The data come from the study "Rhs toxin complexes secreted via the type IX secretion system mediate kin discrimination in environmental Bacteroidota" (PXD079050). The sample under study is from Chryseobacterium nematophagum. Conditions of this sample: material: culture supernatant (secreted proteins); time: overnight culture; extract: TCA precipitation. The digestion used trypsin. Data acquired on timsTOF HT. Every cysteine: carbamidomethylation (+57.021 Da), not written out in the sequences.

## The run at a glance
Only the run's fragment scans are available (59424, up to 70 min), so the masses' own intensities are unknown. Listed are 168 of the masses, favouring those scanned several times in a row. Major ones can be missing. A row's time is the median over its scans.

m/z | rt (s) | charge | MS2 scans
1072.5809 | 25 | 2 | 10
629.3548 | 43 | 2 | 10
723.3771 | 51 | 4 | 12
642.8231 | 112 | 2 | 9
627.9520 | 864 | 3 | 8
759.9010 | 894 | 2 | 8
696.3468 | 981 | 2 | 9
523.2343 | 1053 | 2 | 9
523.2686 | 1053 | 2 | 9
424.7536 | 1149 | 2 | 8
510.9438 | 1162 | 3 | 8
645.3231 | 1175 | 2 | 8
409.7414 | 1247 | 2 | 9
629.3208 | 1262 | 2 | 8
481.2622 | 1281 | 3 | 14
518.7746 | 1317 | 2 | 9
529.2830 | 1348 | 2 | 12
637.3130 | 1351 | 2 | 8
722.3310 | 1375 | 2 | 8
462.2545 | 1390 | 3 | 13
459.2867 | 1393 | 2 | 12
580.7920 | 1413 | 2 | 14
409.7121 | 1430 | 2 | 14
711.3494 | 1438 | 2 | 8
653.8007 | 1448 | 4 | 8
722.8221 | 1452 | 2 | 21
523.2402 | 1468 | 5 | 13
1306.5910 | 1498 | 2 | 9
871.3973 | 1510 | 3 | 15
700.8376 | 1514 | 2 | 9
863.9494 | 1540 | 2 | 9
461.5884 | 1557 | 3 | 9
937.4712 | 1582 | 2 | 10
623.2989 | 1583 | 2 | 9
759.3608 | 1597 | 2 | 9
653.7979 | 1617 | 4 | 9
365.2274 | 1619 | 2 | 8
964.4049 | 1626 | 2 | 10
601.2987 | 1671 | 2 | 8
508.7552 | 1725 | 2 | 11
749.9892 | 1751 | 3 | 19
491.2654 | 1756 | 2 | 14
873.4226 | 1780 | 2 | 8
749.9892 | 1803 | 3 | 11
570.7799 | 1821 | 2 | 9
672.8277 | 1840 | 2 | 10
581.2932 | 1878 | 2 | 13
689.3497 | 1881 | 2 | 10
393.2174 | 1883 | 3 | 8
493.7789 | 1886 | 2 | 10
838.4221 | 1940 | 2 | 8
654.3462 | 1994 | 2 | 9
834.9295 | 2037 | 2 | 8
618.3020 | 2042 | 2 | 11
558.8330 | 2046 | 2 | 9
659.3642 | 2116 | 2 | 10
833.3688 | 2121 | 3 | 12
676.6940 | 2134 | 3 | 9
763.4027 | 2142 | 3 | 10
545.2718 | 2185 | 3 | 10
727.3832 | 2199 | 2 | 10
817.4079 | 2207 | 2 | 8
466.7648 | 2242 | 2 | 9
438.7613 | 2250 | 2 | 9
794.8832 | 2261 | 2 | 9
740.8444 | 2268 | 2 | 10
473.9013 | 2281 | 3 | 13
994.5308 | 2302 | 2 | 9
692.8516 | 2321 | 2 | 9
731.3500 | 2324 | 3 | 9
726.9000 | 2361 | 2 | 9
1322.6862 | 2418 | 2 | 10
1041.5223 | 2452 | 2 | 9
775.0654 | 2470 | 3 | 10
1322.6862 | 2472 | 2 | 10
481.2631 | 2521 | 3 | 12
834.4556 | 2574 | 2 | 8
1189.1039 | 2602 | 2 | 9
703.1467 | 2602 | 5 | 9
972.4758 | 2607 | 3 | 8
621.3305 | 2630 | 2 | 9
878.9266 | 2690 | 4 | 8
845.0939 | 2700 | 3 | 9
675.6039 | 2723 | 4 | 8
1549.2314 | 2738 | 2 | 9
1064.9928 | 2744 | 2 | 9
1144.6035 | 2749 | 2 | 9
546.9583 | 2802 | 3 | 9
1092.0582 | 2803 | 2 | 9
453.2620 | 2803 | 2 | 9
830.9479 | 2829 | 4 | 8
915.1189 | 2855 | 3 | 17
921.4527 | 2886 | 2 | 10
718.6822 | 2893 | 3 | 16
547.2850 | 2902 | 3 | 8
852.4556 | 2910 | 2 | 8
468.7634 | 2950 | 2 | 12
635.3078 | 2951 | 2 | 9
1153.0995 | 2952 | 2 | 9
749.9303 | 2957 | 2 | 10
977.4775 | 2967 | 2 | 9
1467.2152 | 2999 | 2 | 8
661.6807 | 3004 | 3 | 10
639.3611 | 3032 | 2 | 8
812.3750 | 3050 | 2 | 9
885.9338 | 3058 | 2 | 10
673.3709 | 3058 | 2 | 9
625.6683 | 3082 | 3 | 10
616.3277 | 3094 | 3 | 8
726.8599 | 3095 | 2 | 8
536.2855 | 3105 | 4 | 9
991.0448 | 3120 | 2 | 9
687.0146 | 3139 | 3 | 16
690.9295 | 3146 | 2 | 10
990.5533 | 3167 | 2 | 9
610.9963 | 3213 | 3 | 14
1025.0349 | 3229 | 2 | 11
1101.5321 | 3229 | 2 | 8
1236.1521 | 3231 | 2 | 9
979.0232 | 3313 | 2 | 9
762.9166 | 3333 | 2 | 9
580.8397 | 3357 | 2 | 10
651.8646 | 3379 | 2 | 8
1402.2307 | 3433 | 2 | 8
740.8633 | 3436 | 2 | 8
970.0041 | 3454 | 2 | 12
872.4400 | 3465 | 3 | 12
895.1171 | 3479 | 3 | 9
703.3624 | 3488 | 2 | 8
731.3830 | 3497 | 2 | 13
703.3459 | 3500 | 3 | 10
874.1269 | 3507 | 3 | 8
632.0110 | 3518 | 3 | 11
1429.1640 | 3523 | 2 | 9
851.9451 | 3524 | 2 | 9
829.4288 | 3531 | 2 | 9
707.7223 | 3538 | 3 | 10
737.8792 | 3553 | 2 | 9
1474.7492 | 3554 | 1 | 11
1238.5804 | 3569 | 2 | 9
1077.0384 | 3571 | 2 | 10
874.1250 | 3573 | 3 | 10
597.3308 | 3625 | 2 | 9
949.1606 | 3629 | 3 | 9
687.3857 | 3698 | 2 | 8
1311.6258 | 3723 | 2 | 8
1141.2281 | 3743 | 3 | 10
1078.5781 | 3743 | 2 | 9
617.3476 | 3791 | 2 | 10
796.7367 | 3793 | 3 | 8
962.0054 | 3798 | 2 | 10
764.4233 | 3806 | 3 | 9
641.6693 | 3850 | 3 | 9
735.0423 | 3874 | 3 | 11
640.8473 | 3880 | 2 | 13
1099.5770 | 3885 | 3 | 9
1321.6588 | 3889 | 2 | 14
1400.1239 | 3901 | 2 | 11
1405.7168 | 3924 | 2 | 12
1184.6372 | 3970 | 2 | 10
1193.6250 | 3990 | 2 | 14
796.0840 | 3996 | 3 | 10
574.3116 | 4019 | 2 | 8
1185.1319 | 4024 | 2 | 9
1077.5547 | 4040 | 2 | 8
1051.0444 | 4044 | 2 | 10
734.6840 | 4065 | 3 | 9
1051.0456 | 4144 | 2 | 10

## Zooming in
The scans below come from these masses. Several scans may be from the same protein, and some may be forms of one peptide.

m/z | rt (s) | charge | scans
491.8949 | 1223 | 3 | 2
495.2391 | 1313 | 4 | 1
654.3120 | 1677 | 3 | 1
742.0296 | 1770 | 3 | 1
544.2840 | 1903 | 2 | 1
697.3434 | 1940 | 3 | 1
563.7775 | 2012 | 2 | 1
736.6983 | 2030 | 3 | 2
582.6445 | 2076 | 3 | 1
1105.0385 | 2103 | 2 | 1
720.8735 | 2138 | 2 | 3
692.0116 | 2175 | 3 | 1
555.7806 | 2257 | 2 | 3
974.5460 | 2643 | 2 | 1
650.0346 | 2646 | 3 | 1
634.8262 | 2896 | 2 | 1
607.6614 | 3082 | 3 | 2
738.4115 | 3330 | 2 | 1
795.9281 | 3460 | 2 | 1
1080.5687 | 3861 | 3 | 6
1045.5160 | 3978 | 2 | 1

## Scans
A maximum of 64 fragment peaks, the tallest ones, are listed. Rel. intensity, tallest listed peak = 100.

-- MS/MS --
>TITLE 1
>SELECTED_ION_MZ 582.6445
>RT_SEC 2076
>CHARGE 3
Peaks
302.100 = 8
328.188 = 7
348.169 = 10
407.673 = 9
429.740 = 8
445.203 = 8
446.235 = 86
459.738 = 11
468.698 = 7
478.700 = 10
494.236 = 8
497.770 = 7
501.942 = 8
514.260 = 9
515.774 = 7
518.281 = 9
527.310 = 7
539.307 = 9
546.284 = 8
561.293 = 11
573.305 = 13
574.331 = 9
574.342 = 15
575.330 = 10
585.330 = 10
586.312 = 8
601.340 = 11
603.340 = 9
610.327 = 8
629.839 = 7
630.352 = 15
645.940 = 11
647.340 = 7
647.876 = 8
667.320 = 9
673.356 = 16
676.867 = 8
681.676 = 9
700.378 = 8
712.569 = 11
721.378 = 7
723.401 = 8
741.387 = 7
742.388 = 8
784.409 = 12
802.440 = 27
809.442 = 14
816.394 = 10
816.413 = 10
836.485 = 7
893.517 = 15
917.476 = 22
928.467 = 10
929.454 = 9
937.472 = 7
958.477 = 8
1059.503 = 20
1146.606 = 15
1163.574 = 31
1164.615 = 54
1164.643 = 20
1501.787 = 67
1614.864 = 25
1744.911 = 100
Shortlist:
1. MIDKLN(deam)IDDIKPSSR	98%
Annotation: 446.24 -> y4 | 515.77 -> y9^2 | 574.33 -> y5 | 601.34 -> b5 | 629.84 -> y11^2 | 742.39 -> y13-H2O^2 | 802.44 -> y7 | 917.48 -> y8 | 1059.50 -> b9 | 1501.79 -> y13 | 1614.86 -> y14

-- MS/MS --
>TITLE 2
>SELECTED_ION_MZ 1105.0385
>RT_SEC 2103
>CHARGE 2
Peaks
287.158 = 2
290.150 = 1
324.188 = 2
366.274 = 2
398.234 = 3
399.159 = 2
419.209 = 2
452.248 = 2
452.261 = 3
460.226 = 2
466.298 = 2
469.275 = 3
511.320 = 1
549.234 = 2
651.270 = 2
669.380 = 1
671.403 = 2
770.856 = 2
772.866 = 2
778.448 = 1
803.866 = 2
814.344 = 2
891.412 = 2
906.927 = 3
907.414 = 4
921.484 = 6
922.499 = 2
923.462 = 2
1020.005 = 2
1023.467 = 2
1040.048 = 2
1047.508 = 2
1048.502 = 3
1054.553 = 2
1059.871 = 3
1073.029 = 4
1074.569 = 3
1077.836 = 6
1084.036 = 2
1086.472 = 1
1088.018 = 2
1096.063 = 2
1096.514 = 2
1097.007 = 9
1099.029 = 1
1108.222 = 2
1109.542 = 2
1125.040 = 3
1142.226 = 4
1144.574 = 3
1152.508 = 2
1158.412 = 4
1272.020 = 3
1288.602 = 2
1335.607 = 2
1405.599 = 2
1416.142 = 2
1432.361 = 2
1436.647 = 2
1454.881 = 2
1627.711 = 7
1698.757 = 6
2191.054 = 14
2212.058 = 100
Shortlist:
1. GNILLASHDHEMLQTVCN(deam)R	25%
2. GNILLASHDHEMLQ(deam)TVCNR	5%
These differ only in where the modification sits.
Annotation, taking the likeliest candidate: 290.15 -> y2 | 398.23 -> b4 | 511.32 -> b5 | 549.23 -> y4 | 669.38 -> b7 | 814.34 -> y13^2 | 921.48 -> b9 | 1096.51 -> p-NH3^2 | 1288.60 -> y10 | 1627.71 -> y13 | 1698.76 -> y14

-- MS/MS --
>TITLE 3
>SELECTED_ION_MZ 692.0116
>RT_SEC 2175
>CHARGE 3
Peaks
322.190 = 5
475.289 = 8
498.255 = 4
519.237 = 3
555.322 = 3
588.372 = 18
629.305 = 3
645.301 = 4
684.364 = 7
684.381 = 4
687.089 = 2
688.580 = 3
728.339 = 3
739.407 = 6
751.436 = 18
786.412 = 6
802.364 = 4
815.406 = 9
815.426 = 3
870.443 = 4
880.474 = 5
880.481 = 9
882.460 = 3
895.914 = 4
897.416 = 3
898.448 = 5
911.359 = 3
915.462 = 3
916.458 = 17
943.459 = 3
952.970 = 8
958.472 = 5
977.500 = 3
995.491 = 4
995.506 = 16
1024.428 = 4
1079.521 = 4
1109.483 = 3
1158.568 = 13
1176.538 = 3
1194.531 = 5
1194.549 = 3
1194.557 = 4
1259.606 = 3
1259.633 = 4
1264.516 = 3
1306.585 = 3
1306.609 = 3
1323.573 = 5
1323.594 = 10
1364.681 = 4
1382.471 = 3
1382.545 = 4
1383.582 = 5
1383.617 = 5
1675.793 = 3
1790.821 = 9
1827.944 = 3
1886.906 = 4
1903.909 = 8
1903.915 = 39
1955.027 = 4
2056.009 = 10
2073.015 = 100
Shortlist:
1. GIIDREMTYDEYLAEKK	99%
Annotation: 475.29 -> y4 | 498.26 -> y8^2 | 555.32 -> b5 | 588.37 -> y5 | 684.36 -> b6 | 751.44 -> y6 | 815.41 -> b7 | 880.47 -> y7 | 895.91 -> y14^2 | 898.45 -> b8-H2O | 916.46 -> b8 | 943.46 -> y15-H2O^2 | 977.50 -> y8-H2O | 995.51 -> y8 | 1079.52 -> b9 | 1158.57 -> y9 | 1176.54 -> b10-H2O | 1194.55 -> b10 | 1259.61 -> y10 | 1323.59 -> b11 | 1675.79 -> y13 | 1790.82 -> y14 | 1886.91 -> y15-NH3 | 1903.91 -> y15

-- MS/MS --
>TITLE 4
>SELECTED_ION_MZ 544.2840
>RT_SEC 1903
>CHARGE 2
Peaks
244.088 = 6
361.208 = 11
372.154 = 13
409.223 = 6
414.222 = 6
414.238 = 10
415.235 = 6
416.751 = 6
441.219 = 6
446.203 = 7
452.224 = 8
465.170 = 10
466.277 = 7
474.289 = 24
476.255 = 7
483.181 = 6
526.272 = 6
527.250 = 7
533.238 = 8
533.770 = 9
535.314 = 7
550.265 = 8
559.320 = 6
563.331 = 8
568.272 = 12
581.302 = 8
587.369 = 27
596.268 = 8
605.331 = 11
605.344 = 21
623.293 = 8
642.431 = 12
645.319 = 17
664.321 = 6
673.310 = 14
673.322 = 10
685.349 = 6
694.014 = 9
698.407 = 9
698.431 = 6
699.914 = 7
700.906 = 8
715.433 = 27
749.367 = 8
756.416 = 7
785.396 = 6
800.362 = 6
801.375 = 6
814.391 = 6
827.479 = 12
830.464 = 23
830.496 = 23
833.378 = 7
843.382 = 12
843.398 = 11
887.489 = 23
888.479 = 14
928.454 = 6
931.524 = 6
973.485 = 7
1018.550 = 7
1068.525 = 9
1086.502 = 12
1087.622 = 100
Shortlist:
1. EAGDQILDVK	99%
Annotation: 361.21 -> y3 | 372.15 -> int AGDQ | 474.29 -> y4 | 483.18 -> b5-H2O | 587.37 -> y5 | 596.27 -> b6-H2O | 698.41 -> y6-NH3 | 715.43 -> y6 | 830.46 -> y7 | 887.49 -> y8

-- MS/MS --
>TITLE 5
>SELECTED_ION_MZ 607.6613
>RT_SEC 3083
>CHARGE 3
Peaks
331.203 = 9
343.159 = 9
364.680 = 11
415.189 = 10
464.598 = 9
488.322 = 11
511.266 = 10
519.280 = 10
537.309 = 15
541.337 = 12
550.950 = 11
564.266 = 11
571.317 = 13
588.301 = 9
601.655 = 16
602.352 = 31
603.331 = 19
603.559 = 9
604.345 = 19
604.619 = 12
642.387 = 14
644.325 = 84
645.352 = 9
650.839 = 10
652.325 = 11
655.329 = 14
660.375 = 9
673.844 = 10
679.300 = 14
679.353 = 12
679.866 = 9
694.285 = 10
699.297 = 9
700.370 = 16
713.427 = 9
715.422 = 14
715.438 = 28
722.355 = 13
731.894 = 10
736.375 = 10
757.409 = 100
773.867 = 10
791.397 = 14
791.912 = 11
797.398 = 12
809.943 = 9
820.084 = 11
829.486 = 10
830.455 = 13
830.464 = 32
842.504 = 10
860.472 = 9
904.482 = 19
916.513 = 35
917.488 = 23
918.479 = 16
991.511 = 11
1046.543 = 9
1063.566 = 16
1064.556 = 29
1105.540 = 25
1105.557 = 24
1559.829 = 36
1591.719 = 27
Shortlist:
1. TKDGELLFSN(deam)IDLNLK	65%
2. TKDGELLFSNIDLNLK isolated at M+1	15%
3. TKDGELLFSNIDLN(deam)LK	5%
Annotation, taking the likeliest candidate: 343.16 -> int DLN | 601.66 -> p-H2O^3 | 602.35 -> y5 | 644.33 -> b6 | 715.44 -> y6 | 757.41 -> b7 | 830.46 -> y7 | 860.47 -> y15^2 | 904.48 -> b8 | 917.49 -> y8 | 991.51 -> b9 | 1046.54 -> y9-H2O | 1064.56 -> y9

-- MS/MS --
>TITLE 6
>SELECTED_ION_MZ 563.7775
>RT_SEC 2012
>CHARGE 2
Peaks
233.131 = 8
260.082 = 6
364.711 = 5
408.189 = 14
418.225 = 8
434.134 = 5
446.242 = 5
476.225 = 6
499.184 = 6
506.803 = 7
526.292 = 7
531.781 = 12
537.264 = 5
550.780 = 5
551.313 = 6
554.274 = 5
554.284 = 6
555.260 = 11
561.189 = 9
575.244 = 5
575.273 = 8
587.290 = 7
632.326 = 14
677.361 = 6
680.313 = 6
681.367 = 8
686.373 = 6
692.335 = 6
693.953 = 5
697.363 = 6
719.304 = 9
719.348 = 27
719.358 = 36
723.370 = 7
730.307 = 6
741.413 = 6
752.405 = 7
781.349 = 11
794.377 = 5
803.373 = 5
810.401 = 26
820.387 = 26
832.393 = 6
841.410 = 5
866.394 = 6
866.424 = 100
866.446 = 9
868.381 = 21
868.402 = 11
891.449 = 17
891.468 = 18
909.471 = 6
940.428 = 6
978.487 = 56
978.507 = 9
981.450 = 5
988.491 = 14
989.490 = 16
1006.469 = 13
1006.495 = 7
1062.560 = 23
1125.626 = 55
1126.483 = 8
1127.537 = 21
Shortlist:
1. M(ox)LFSGDEALK	90%
Annotation: 233.13 -> a2 | 408.19 -> b3 | 555.26 -> p-NH3^2 | 632.33 -> y6 | 719.36 -> y7 | 866.42 -> y8

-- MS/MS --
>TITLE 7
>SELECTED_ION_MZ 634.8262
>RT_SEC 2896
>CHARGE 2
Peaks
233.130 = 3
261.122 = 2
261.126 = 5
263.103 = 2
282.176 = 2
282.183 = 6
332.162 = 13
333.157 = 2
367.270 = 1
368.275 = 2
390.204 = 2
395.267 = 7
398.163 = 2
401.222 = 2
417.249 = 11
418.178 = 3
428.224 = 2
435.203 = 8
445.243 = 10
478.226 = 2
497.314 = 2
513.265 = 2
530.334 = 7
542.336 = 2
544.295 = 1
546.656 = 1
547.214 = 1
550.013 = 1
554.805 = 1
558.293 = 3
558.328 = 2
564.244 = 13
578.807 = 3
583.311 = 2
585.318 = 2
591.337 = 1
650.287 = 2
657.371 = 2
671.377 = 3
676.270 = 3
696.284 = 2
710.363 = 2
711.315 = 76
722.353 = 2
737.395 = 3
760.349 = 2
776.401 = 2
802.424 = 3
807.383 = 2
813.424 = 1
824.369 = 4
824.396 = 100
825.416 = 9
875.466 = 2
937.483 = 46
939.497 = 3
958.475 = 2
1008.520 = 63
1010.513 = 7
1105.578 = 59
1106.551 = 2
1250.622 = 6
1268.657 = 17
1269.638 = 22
Shortlist:
1. YPAIIFEMER	99%
Annotation: 233.13 -> a2 | 261.12 -> b2 | 282.18 -> int PAI | 332.16 -> b3 | 390.20 -> int IFE | 395.27 -> int PAII | 417.25 -> a4 | 418.18 -> y3-NH3 | 435.20 -> y3 | 445.24 -> b4 | 530.33 -> a5 | 542.34 -> int PAIIF | 547.21 -> y4-NH3 | 558.33 -> b5 | 564.24 -> y4 | 671.38 -> int PAIIFE | 711.32 -> y5 | 807.38 -> y6-NH3 | 824.40 -> y6 | 937.48 -> y7 | 1008.52 -> y8 | 1105.58 -> y9

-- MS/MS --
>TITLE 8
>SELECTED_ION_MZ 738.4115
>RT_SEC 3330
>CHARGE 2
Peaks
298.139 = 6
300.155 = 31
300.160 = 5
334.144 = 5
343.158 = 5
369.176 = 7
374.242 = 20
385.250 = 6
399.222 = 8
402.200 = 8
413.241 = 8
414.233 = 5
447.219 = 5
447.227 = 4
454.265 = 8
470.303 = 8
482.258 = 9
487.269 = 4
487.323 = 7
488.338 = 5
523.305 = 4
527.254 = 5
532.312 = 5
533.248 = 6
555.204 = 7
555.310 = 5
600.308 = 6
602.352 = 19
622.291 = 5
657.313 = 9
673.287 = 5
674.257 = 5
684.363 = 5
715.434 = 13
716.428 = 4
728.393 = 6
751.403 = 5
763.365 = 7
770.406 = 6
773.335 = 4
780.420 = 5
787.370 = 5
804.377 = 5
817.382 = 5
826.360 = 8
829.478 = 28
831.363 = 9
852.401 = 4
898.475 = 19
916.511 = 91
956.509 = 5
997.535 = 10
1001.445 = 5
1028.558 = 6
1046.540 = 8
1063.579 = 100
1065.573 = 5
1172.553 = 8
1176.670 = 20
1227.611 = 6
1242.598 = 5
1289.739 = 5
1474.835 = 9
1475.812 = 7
Shortlist:
1. GELLFSNIDLNLK	99%
Annotation: 300.16 -> b3 | 374.24 -> y3 | 413.24 -> b4 | 470.30 -> y4-NH3 | 487.32 -> y4 | 602.35 -> y5 | 715.43 -> y6 | 829.48 -> y7 | 916.51 -> y8 | 1063.58 -> y9 | 1176.67 -> y10 | 1289.74 -> y11 | 1475.81 -> p

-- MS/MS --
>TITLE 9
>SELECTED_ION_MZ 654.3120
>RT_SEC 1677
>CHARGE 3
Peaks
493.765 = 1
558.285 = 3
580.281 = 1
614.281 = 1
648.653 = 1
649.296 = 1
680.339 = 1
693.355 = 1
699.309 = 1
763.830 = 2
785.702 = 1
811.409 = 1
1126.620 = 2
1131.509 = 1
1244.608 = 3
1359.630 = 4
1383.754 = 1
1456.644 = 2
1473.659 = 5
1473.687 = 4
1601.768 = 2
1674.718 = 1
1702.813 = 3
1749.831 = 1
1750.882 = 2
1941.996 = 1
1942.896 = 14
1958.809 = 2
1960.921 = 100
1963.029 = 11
Shortlist:
1. (pyro)-QFTKNDEERHEEFIR	99%
Annotation: 493.77 -> y7^2 | 558.29 -> y8^2 | 693.36 -> y5 | 699.31 -> b11^2 | 763.83 -> b12^2 | 1131.51 -> b9 | 1244.61 -> y9 | 1359.63 -> y10 | 1456.64 -> y11-NH3 | 1473.66 -> y11 | 1601.77 -> y12 | 1702.81 -> y13 | 1960.92 -> p

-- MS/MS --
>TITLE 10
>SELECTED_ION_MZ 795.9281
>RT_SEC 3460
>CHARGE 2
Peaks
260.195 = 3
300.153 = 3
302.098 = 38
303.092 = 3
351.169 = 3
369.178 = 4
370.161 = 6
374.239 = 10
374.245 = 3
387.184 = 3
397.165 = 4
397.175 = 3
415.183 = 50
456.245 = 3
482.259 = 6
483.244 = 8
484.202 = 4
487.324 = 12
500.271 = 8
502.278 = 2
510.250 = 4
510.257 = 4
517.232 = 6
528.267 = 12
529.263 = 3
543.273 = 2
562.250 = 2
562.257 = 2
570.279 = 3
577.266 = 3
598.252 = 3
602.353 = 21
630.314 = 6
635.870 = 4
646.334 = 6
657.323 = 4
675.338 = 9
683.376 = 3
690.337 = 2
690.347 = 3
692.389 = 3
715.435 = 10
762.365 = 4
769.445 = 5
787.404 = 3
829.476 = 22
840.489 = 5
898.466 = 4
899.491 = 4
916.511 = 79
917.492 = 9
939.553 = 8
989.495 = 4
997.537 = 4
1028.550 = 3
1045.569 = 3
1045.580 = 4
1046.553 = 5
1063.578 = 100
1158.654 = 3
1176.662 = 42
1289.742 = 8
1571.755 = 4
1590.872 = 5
Compared with scan 8, this peptide measures about 115.03 Da heavier. Recurring here: scan 8's y4, y5, y6, y7, y8, y9, y10 and y11. Moved by the same mass: scan 8's b3 to 415.18 (b4 here), b4 to 528.27 (b5 here).
Shortlist:
1. DGELLFSNIDLNLK	99%
Annotation: 260.20 -> y2 | 300.15 -> int GEL | 302.10 -> b3 | 374.24 -> y3 | 374.25 -> int LLF | 397.18 -> b4-H2O | 415.18 -> b4 | 456.25 -> int NIDL | 487.32 -> y4 | 500.27 -> a5 | 510.26 -> b5-H2O | 528.27 -> b5 | 602.35 -> y5 | 657.32 -> b6-H2O | 675.34 -> b6 | 715.44 -> y6 | 762.37 -> b7 | 787.40 -> p-NH3^2 | 829.48 -> y7 | 899.49 -> y8-NH3 | 916.51 -> y8 | 989.50 -> b9 | 1045.57 -> y9-H2O | 1046.55 -> y9-NH3 | 1063.58 -> y9 | 1158.65 -> y10-H2O | 1176.66 -> y10 | 1289.74 -> y11

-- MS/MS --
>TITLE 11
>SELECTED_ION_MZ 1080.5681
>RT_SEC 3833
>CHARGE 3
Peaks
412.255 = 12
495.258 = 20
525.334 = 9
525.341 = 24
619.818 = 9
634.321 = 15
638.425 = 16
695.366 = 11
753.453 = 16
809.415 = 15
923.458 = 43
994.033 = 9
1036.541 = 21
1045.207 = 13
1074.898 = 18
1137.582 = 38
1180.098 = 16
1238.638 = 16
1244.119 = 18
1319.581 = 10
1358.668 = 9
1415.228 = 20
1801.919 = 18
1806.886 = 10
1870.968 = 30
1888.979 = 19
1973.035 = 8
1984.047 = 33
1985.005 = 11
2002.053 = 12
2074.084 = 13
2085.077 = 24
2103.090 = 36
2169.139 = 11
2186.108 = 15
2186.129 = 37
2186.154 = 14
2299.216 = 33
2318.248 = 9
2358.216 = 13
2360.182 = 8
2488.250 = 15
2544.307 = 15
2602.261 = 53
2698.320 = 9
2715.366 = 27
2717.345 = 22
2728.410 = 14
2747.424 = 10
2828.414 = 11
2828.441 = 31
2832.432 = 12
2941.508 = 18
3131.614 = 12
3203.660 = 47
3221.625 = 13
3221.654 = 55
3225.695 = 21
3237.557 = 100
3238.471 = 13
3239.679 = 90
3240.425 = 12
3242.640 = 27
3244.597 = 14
Shortlist:
1. ANILLLDEPTNHLDLESITTLNNSLSNFK	99%
Annotation: 412.26 -> b4 | 495.26 -> y4 | 525.34 -> b5 | 619.82 -> y11^2 | 638.43 -> b6 | 695.37 -> y6 | 753.45 -> b7 | 809.42 -> y7 | 923.46 -> y8 | 1036.54 -> y9 | 1074.90 -> p-NH3^3 | 1137.58 -> y10 | 1238.64 -> y11 | 1244.12 -> y22^2 | 1801.92 -> b16 | 1870.97 -> b17-H2O | 1888.98 -> b17 | 1984.05 -> b18-H2O | 1985.01 -> b18-NH3 | 2002.05 -> b18 | 2085.08 -> b19-H2O | 2103.09 -> b19 | 2186.13 -> b20-H2O | 2299.22 -> b21-H2O | 2358.22 -> y21 | 2602.26 -> y23 | 2698.32 -> y24-NH3 | 2715.37 -> y24 | 2728.41 -> b25-NH3 | 2828.44 -> y25 | 2832.43 -> b26 | 2941.51 -> y26 | 3239.68 -> p

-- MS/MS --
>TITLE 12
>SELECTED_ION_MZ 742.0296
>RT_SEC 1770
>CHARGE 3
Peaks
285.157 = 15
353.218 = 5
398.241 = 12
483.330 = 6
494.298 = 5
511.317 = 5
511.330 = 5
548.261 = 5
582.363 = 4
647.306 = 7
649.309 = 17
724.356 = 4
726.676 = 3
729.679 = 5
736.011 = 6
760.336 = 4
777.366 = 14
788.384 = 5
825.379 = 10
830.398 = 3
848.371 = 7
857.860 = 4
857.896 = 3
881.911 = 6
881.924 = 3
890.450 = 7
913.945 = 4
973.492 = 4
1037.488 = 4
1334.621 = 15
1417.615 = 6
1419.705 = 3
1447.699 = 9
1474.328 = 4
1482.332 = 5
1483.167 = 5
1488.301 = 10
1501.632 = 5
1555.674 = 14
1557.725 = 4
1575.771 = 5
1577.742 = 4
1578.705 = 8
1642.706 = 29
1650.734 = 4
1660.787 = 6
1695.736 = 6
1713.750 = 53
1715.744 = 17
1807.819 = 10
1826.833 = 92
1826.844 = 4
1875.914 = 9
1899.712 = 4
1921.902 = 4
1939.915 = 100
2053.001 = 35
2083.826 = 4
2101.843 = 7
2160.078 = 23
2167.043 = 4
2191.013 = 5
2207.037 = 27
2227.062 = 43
Shortlist:
1. GNILLASHDHEM(ox)LQTVCNR	99%
Annotation: 285.16 -> b3 | 398.24 -> b4 | 483.33 -> a5 | 494.30 -> b5-NH3 | 511.33 -> b5 | 548.26 -> y4 | 582.36 -> b6 | 647.31 -> y16^3 | 649.31 -> y5 | 724.36 -> b13^2 | 760.34 -> y6-NH3 | 777.37 -> y6 | 788.38 -> b14^2 | 830.40 -> b15-NH3^2 | 848.37 -> y14-H2O^2 | 890.45 -> y7 | 973.49 -> y8-CH4SO | 1037.49 -> y8 | 1334.62 -> b12 | 1419.71 -> a13 | 1447.70 -> b13 | 1555.67 -> y12 | 1575.77 -> b14 | 1578.71 -> y13-CH4SO | 1642.71 -> y13 | 1695.74 -> y14-H2O | 1713.75 -> y14 | 1826.83 -> y15 | 1875.91 -> y16-CH4SO | 1921.90 -> y16-H2O | 1939.92 -> y16 | 2053.00 -> y17 | 2167.04 -> y18

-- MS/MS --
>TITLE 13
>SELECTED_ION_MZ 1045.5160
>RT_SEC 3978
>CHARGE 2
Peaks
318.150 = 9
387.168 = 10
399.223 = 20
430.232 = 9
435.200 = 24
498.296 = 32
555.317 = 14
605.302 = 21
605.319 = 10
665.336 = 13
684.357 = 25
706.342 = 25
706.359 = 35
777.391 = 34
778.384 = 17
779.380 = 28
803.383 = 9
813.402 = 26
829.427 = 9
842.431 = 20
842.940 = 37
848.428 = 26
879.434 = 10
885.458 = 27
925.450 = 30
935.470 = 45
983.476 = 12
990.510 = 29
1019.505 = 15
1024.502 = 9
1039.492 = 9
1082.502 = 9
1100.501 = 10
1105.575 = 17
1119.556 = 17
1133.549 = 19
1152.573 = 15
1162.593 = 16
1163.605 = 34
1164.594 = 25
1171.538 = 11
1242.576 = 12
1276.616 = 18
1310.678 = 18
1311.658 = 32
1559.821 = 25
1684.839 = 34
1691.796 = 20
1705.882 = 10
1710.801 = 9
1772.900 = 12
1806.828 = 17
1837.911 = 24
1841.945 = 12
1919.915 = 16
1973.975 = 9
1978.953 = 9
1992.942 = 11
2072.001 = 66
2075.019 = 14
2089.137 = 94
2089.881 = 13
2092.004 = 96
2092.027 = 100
Compared with scan 3, the neutral mass is about 16.00 Da heavier. Recurring here: that scan's b5 and b6. Shifted by that mass: that scan's y13 to 1691.80, y14 to 1806.83, y15 to 1919.92.
Shortlist:
1. GIIDREM(ox)TYDEYLAEKK	90%
Annotation: 399.22 -> b4 | 555.32 -> b5 | 684.36 -> b6 | 813.40 -> b7-H2O | 1242.58 -> y10-NH3 | 1691.80 -> y13 | 1806.83 -> y14 | 1919.92 -> y15
Probably mixed in: SMVSPYIFGGIGGLMFDAPK (2+, m/z 1044.02): 318.15 -> b3 | 430.23 -> y4 | 778.38 -> b7 | 925.45 -> b8 | 935.47 -> y9 | 1039.49 -> b10 | 1105.58 -> y11 | 1152.57 -> b11 | 1162.59 -> y12

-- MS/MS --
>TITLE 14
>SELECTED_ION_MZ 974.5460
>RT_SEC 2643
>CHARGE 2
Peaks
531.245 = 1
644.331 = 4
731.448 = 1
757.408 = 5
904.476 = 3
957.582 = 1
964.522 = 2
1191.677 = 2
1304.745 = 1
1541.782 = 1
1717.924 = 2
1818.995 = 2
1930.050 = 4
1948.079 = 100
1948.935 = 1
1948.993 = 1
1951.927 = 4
Shortlist:
1. TKDGELLFSNIDLNLKK	90%
Annotation: 531.25 -> b5 | 644.33 -> b6 | 757.41 -> b7 | 904.48 -> b8 | 957.58 -> y8 | 1191.68 -> y10 | 1304.75 -> y11 | 1948.08 -> p

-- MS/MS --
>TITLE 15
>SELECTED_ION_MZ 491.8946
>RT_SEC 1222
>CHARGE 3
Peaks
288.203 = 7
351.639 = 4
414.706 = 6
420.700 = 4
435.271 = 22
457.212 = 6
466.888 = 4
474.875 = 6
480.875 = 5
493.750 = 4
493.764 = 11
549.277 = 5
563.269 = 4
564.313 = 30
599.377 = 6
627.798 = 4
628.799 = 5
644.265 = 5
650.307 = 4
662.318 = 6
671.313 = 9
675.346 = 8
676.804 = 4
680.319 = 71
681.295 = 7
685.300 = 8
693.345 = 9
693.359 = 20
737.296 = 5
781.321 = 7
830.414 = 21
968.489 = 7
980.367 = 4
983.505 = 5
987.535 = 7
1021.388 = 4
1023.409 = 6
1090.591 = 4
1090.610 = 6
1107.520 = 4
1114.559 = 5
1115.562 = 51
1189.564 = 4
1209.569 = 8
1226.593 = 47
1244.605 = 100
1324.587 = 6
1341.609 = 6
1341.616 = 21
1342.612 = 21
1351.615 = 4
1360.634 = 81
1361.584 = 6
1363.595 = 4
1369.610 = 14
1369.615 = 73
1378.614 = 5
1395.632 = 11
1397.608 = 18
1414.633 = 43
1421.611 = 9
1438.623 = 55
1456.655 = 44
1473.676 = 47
Relative to scan 9, the neutral mass is about 487.25 Da lighter. The peaks in common include that scan's y5, y7^2 and y9. Moved by the same mass: scan 9's b9 to 644.27 (b5 here).
Shortlist:
1. NDEERHEEFIR	99%
Annotation: 288.20 -> y2 | 435.27 -> y3 | 493.76 -> y7^2 | 549.28 -> y8-H2O^2 | 564.31 -> y4 | 644.27 -> b5 | 671.31 -> y10-H2O^2 | 675.35 -> y5-H2O | 680.32 -> y10^2 | 693.36 -> y5 | 781.32 -> b6 | 830.41 -> y6 | 1021.39 -> b8-H2O | 1115.56 -> y8 | 1226.59 -> y9-H2O | 1244.61 -> y9 | 1341.62 -> y10-H2O | 1342.61 -> y10-NH3 | 1473.68 -> p

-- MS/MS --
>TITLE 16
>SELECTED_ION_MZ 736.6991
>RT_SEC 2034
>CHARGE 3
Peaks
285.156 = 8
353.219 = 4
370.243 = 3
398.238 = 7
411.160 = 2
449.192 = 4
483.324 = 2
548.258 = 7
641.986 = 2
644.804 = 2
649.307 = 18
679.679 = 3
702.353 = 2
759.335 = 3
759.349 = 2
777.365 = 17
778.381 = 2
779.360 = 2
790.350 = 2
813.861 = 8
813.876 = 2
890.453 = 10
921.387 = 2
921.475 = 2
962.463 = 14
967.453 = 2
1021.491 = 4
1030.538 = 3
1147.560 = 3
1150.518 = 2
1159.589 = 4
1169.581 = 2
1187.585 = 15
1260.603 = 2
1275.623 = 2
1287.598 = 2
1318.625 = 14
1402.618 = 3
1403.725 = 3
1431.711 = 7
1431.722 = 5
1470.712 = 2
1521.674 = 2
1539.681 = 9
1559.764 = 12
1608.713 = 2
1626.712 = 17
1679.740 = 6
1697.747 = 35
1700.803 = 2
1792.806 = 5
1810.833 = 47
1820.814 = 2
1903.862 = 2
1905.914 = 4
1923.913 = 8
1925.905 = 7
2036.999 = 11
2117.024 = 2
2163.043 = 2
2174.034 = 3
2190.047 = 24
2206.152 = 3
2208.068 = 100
Relative to scan 12, the neutral mass is about 15.99 Da lighter. Recurring here: scan 12's b3, b4, y4, y5, y6 and y7. Moved by the same mass: scan 12's b12 to 1318.63, b13 to 1431.71, b14 to 1559.76, y8 to 1021.49, y12 to 1539.68.
Shortlist:
1. GNILLASHDHEMLQTVCNR	99%
Annotation: 285.16 -> b3 | 370.24 -> a4 | 398.24 -> b4 | 411.16 -> int ASHD | 449.19 -> y3 | 548.26 -> y4 | 649.31 -> y5 | 759.35 -> y6-H2O | 777.37 -> y6 | 813.86 -> y13^2 | 890.45 -> y7 | 921.48 -> b9 | 962.46 -> y16^2 | 1021.49 -> y8 | 1159.59 -> a11 | 1169.58 -> b11-H2O | 1187.59 -> b11 | 1287.60 -> y10 | 1318.63 -> b12 | 1402.62 -> y11 | 1431.71 -> b13 | 1521.67 -> y12-H2O | 1539.68 -> y12 | 1559.76 -> b14 | 1608.71 -> y13-H2O | 1626.71 -> y13 | 1679.74 -> y14-H2O | 1697.75 -> y14 | 1792.81 -> y15-H2O | 1810.83 -> y15 | 1905.91 -> y16-H2O | 1923.91 -> y16 | 2037.00 -> y17 | 2208.07 -> p

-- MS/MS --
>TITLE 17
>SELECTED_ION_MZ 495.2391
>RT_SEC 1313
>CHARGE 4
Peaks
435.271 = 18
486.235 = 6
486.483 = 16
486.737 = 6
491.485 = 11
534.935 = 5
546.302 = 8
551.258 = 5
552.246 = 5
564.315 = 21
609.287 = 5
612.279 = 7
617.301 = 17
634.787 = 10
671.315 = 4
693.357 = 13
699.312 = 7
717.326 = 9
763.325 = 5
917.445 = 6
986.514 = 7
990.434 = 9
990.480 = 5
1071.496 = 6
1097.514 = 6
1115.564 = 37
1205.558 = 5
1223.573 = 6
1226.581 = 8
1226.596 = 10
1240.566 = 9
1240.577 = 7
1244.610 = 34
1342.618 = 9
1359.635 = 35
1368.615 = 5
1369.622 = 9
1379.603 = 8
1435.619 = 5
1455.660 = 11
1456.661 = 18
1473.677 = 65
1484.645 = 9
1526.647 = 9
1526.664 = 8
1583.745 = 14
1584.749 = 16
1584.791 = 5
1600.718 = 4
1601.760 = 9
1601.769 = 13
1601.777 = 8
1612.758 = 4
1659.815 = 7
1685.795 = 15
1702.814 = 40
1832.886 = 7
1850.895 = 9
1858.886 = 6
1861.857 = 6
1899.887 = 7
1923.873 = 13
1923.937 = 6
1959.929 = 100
Compared with scan 9, this peptide measures about 17.01 Da heavier. Recurring here: scan 9's y5, y9, y10, y11, y12 and y13.
Shortlist:
1. QFTKNDEERHEEFIR	99%
Annotation: 435.27 -> y3 | 546.30 -> y4-H2O | 564.32 -> y4 | 617.30 -> y14^3 | 634.79 -> b10-NH3^2 | 671.32 -> y10-H2O^2 | 693.36 -> y5 | 699.31 -> b11-NH3^2 | 717.33 -> b6-NH3 | 986.51 -> y7 | 1115.56 -> y8 | 1226.60 -> y9-H2O | 1244.61 -> y9 | 1359.64 -> y10 | 1455.66 -> y11-H2O | 1456.66 -> y11-H2O iso1 | 1473.68 -> y11 | 1526.65 -> b12-NH3 | 1583.75 -> y12-H2O | 1584.75 -> y12-NH3 | 1601.77 -> y12 | 1685.80 -> y13-NH3 | 1702.81 -> y13

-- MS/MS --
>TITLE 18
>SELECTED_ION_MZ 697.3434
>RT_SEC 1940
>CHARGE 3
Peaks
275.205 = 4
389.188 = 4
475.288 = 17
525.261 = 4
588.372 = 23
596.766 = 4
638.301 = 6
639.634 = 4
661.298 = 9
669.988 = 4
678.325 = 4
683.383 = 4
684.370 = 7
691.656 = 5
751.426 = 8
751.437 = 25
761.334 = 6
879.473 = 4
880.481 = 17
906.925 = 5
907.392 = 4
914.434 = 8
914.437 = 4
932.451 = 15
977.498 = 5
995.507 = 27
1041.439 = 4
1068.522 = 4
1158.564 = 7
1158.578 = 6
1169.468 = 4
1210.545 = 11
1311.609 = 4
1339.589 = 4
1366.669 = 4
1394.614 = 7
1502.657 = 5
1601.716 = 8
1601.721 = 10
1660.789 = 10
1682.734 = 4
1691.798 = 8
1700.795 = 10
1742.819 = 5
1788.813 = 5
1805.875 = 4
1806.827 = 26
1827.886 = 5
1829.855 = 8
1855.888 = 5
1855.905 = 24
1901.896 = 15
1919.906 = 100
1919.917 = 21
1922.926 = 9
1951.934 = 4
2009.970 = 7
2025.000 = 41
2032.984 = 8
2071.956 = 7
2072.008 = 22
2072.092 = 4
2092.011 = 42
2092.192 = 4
Same neutral mass as scan 13, at another charge, but 34 min earlier. Recurring here: scan 13's b6, y13, y14 and y15.
Shortlist:
1. GIIDREM(ox)TYDEYLAEKK	99%
Annotation: 275.21 -> y2 | 475.29 -> y4 | 588.37 -> y5 | 596.77 -> b10-H2O^2 | 661.30 -> b11-H2O^2 | 684.37 -> b6 | 751.44 -> y6 | 880.48 -> y7 | 914.44 -> b8-H2O | 932.45 -> b8 | 977.50 -> y8-H2O | 995.51 -> y8 | 1158.56 -> y9 | 1210.55 -> b10 | 1339.59 -> b11 | 1502.66 -> b12 | 1691.80 -> y13 | 1742.82 -> y14-CH4SO | 1788.81 -> y14-H2O | 1806.83 -> y14 | 1855.91 -> y15-CH4SO | 1901.90 -> y15-H2O | 1919.91 -> y15 | 2032.98 -> y16

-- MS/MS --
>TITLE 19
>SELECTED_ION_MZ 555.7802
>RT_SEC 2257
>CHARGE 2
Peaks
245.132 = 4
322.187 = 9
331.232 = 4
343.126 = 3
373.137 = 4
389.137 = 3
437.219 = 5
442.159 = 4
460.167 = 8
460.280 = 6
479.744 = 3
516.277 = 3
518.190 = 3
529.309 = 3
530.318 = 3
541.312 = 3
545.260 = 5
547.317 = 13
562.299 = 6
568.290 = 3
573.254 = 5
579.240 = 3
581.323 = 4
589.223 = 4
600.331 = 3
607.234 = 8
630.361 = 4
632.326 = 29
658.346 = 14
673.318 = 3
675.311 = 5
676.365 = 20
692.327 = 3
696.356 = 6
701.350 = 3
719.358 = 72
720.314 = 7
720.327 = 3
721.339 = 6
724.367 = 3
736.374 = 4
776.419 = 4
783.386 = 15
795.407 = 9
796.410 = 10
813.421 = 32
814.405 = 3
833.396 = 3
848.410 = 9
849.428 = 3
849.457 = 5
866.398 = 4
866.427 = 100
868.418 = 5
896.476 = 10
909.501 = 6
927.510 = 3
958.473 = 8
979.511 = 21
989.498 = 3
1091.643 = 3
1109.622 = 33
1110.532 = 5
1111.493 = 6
Compared with scan 6, this peptide measures about 15.99 Da lighter. The peaks in common include that scan's y6, y7 and y8.
Shortlist:
1. MLFSGDEALK	99%
Annotation: 245.13 -> b2 | 331.23 -> y3 | 373.14 -> int GDEA | 460.28 -> y4 | 632.33 -> y6 | 701.35 -> y7-H2O | 719.36 -> y7 | 848.41 -> y8-H2O | 866.43 -> y8 | 979.51 -> y9

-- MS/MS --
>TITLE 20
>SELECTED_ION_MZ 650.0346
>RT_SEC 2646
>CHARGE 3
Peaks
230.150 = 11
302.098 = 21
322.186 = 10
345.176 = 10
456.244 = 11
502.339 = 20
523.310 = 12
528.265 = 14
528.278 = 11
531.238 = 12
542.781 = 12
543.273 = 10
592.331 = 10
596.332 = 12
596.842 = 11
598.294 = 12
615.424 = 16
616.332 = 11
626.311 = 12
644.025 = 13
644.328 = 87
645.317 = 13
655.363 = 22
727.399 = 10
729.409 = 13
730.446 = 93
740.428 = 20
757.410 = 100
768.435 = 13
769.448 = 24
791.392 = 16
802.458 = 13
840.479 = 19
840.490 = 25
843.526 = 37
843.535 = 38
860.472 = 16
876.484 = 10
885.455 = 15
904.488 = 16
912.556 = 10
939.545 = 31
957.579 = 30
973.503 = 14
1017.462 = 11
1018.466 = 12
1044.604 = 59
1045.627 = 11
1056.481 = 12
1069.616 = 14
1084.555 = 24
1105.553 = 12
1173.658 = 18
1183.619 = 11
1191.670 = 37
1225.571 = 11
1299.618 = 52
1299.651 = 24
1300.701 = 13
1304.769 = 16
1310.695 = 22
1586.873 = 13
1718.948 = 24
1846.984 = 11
The same neutral mass as scan 14, at another charge and at about the same time. Shared peaks include that scan's b5, b6, b7, b8, y8, y10 and y11.
Shortlist:
1. TKDGELLFSNIDLNLKK	99%
Annotation: 230.15 -> b2 | 302.10 -> int DGE | 345.18 -> b3 | 456.24 -> int NIDL | 502.34 -> y4 | 531.24 -> b5 | 596.33 -> y10^2 | 615.42 -> y5 | 616.33 -> a6 | 626.31 -> b6-H2O | 644.03 -> p-H2O^3 | 644.33 -> b6 | 730.45 -> y6 | 757.41 -> b7 | 802.46 -> y14^2 | 843.53 -> y7 | 876.48 -> a8 | 904.49 -> b8 | 939.55 -> y8-H2O | 957.58 -> y8 | 973.50 -> b9-H2O | 1044.60 -> y9 | 1105.55 -> b10 | 1173.66 -> y10-H2O | 1191.67 -> y10 | 1304.77 -> y11 | 1586.87 -> y14-NH3 | 1718.95 -> y15

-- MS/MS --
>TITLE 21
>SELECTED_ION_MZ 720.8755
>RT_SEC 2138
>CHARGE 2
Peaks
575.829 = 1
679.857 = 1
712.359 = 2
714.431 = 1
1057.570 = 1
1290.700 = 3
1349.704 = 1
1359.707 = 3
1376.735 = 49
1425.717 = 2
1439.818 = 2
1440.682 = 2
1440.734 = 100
Shortlist:
1. RYPAIIFEM(ox)ER	60%
Annotation: 712.36 -> p-NH3^2 | 714.43 -> b6 | 1057.57 -> y9-CH4SO | 1440.73 -> p

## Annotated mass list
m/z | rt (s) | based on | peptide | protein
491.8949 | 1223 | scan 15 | NDEERHEEFIR | Probable ATP-binding protein YbiT (A0A3M7LGC0)
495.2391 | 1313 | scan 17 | QFTKNDEERHEEFIR | Probable ATP-binding protein YbiT (A0A3M7LGC0)
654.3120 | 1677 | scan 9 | (pyro)-QFTKNDEERHEEFIR | Probable ATP-binding protein YbiT (A0A3M7LGC0)
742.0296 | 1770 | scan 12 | GNILLASHDHEM(ox)LQTVCNR | Probable ATP-binding protein YbiT (A0A3M7LGC0)
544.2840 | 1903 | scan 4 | EAGDQILDVK | Probable ATP-binding protein YbiT (A0A3M7LGC0)
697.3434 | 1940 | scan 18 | GIIDREM(ox)TYDEYLAEKK | Probable ATP-binding protein YbiT (A0A3M7LGC0)
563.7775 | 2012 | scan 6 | M(ox)LFSGDEALK | Probable ATP-binding protein YbiT (A0A3M7LGC0)
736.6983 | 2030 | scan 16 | GNILLASHDHEMLQTVCNR | Probable ATP-binding protein YbiT (A0A3M7LGC0)
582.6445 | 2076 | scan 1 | MIDKLN(deam)IDDIKPSSR | Probable ATP-binding protein YbiT (A0A3M7LGC0)
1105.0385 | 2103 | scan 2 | GNILLASHDHEMLQTVCN(deam)R (only a guess) | Probable ATP-binding protein YbiT (A0A3M7LGC0), if the peptide is right
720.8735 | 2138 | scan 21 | RYPAIIFEM(ox)ER (uncertain) | Probable ATP-binding protein YbiT (A0A3M7LGC0), if the peptide is right
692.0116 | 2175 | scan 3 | GIIDREMTYDEYLAEKK | Probable ATP-binding protein YbiT (A0A3M7LGC0)
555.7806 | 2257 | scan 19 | MLFSGDEALK | Probable ATP-binding protein YbiT (A0A3M7LGC0)
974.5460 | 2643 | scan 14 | TKDGELLFSNIDLNLKK | Probable ATP-binding protein YbiT (A0A3M7LGC0)
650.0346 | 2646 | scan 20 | TKDGELLFSNIDLNLKK | Probable ATP-binding protein YbiT (A0A3M7LGC0)
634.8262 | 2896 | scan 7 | YPAIIFEMER | Probable ATP-binding protein YbiT (A0A3M7LGC0)
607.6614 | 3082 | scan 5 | TKDGELLFSN(deam)IDLNLK (modification uncertain) | Probable ATP-binding protein YbiT (A0A3M7LGC0)
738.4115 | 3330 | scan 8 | GELLFSNIDLNLK | Probable ATP-binding protein YbiT (A0A3M7LGC0)
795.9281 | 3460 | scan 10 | DGELLFSNIDLNLK | Probable ATP-binding protein YbiT (A0A3M7LGC0)
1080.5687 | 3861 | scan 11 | ANILLLDEPTNHLDLESITTLNNSLSNFK | Probable ATP-binding protein YbiT (A0A3M7LGC0)
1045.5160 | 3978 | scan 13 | GIIDREM(ox)TYDEYLAEKK | Probable ATP-binding protein YbiT (A0A3M7LGC0)

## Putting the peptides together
- Scans 1, 3, 4, 5, 6, 7, 8, 9, 10, 11, 12, 13, 14, 15, 16, 17, 18, 19 and 20: 13 peptides of Probable ATP-binding protein YbiT (D1631_01175, A0A3M7LGC0). These scans cover residues 288-302, 304-323, 328-344, 407-421, 427-436, 459-506 and 514-530 of its 540 residues. Scans 2 and 21 may belong here too.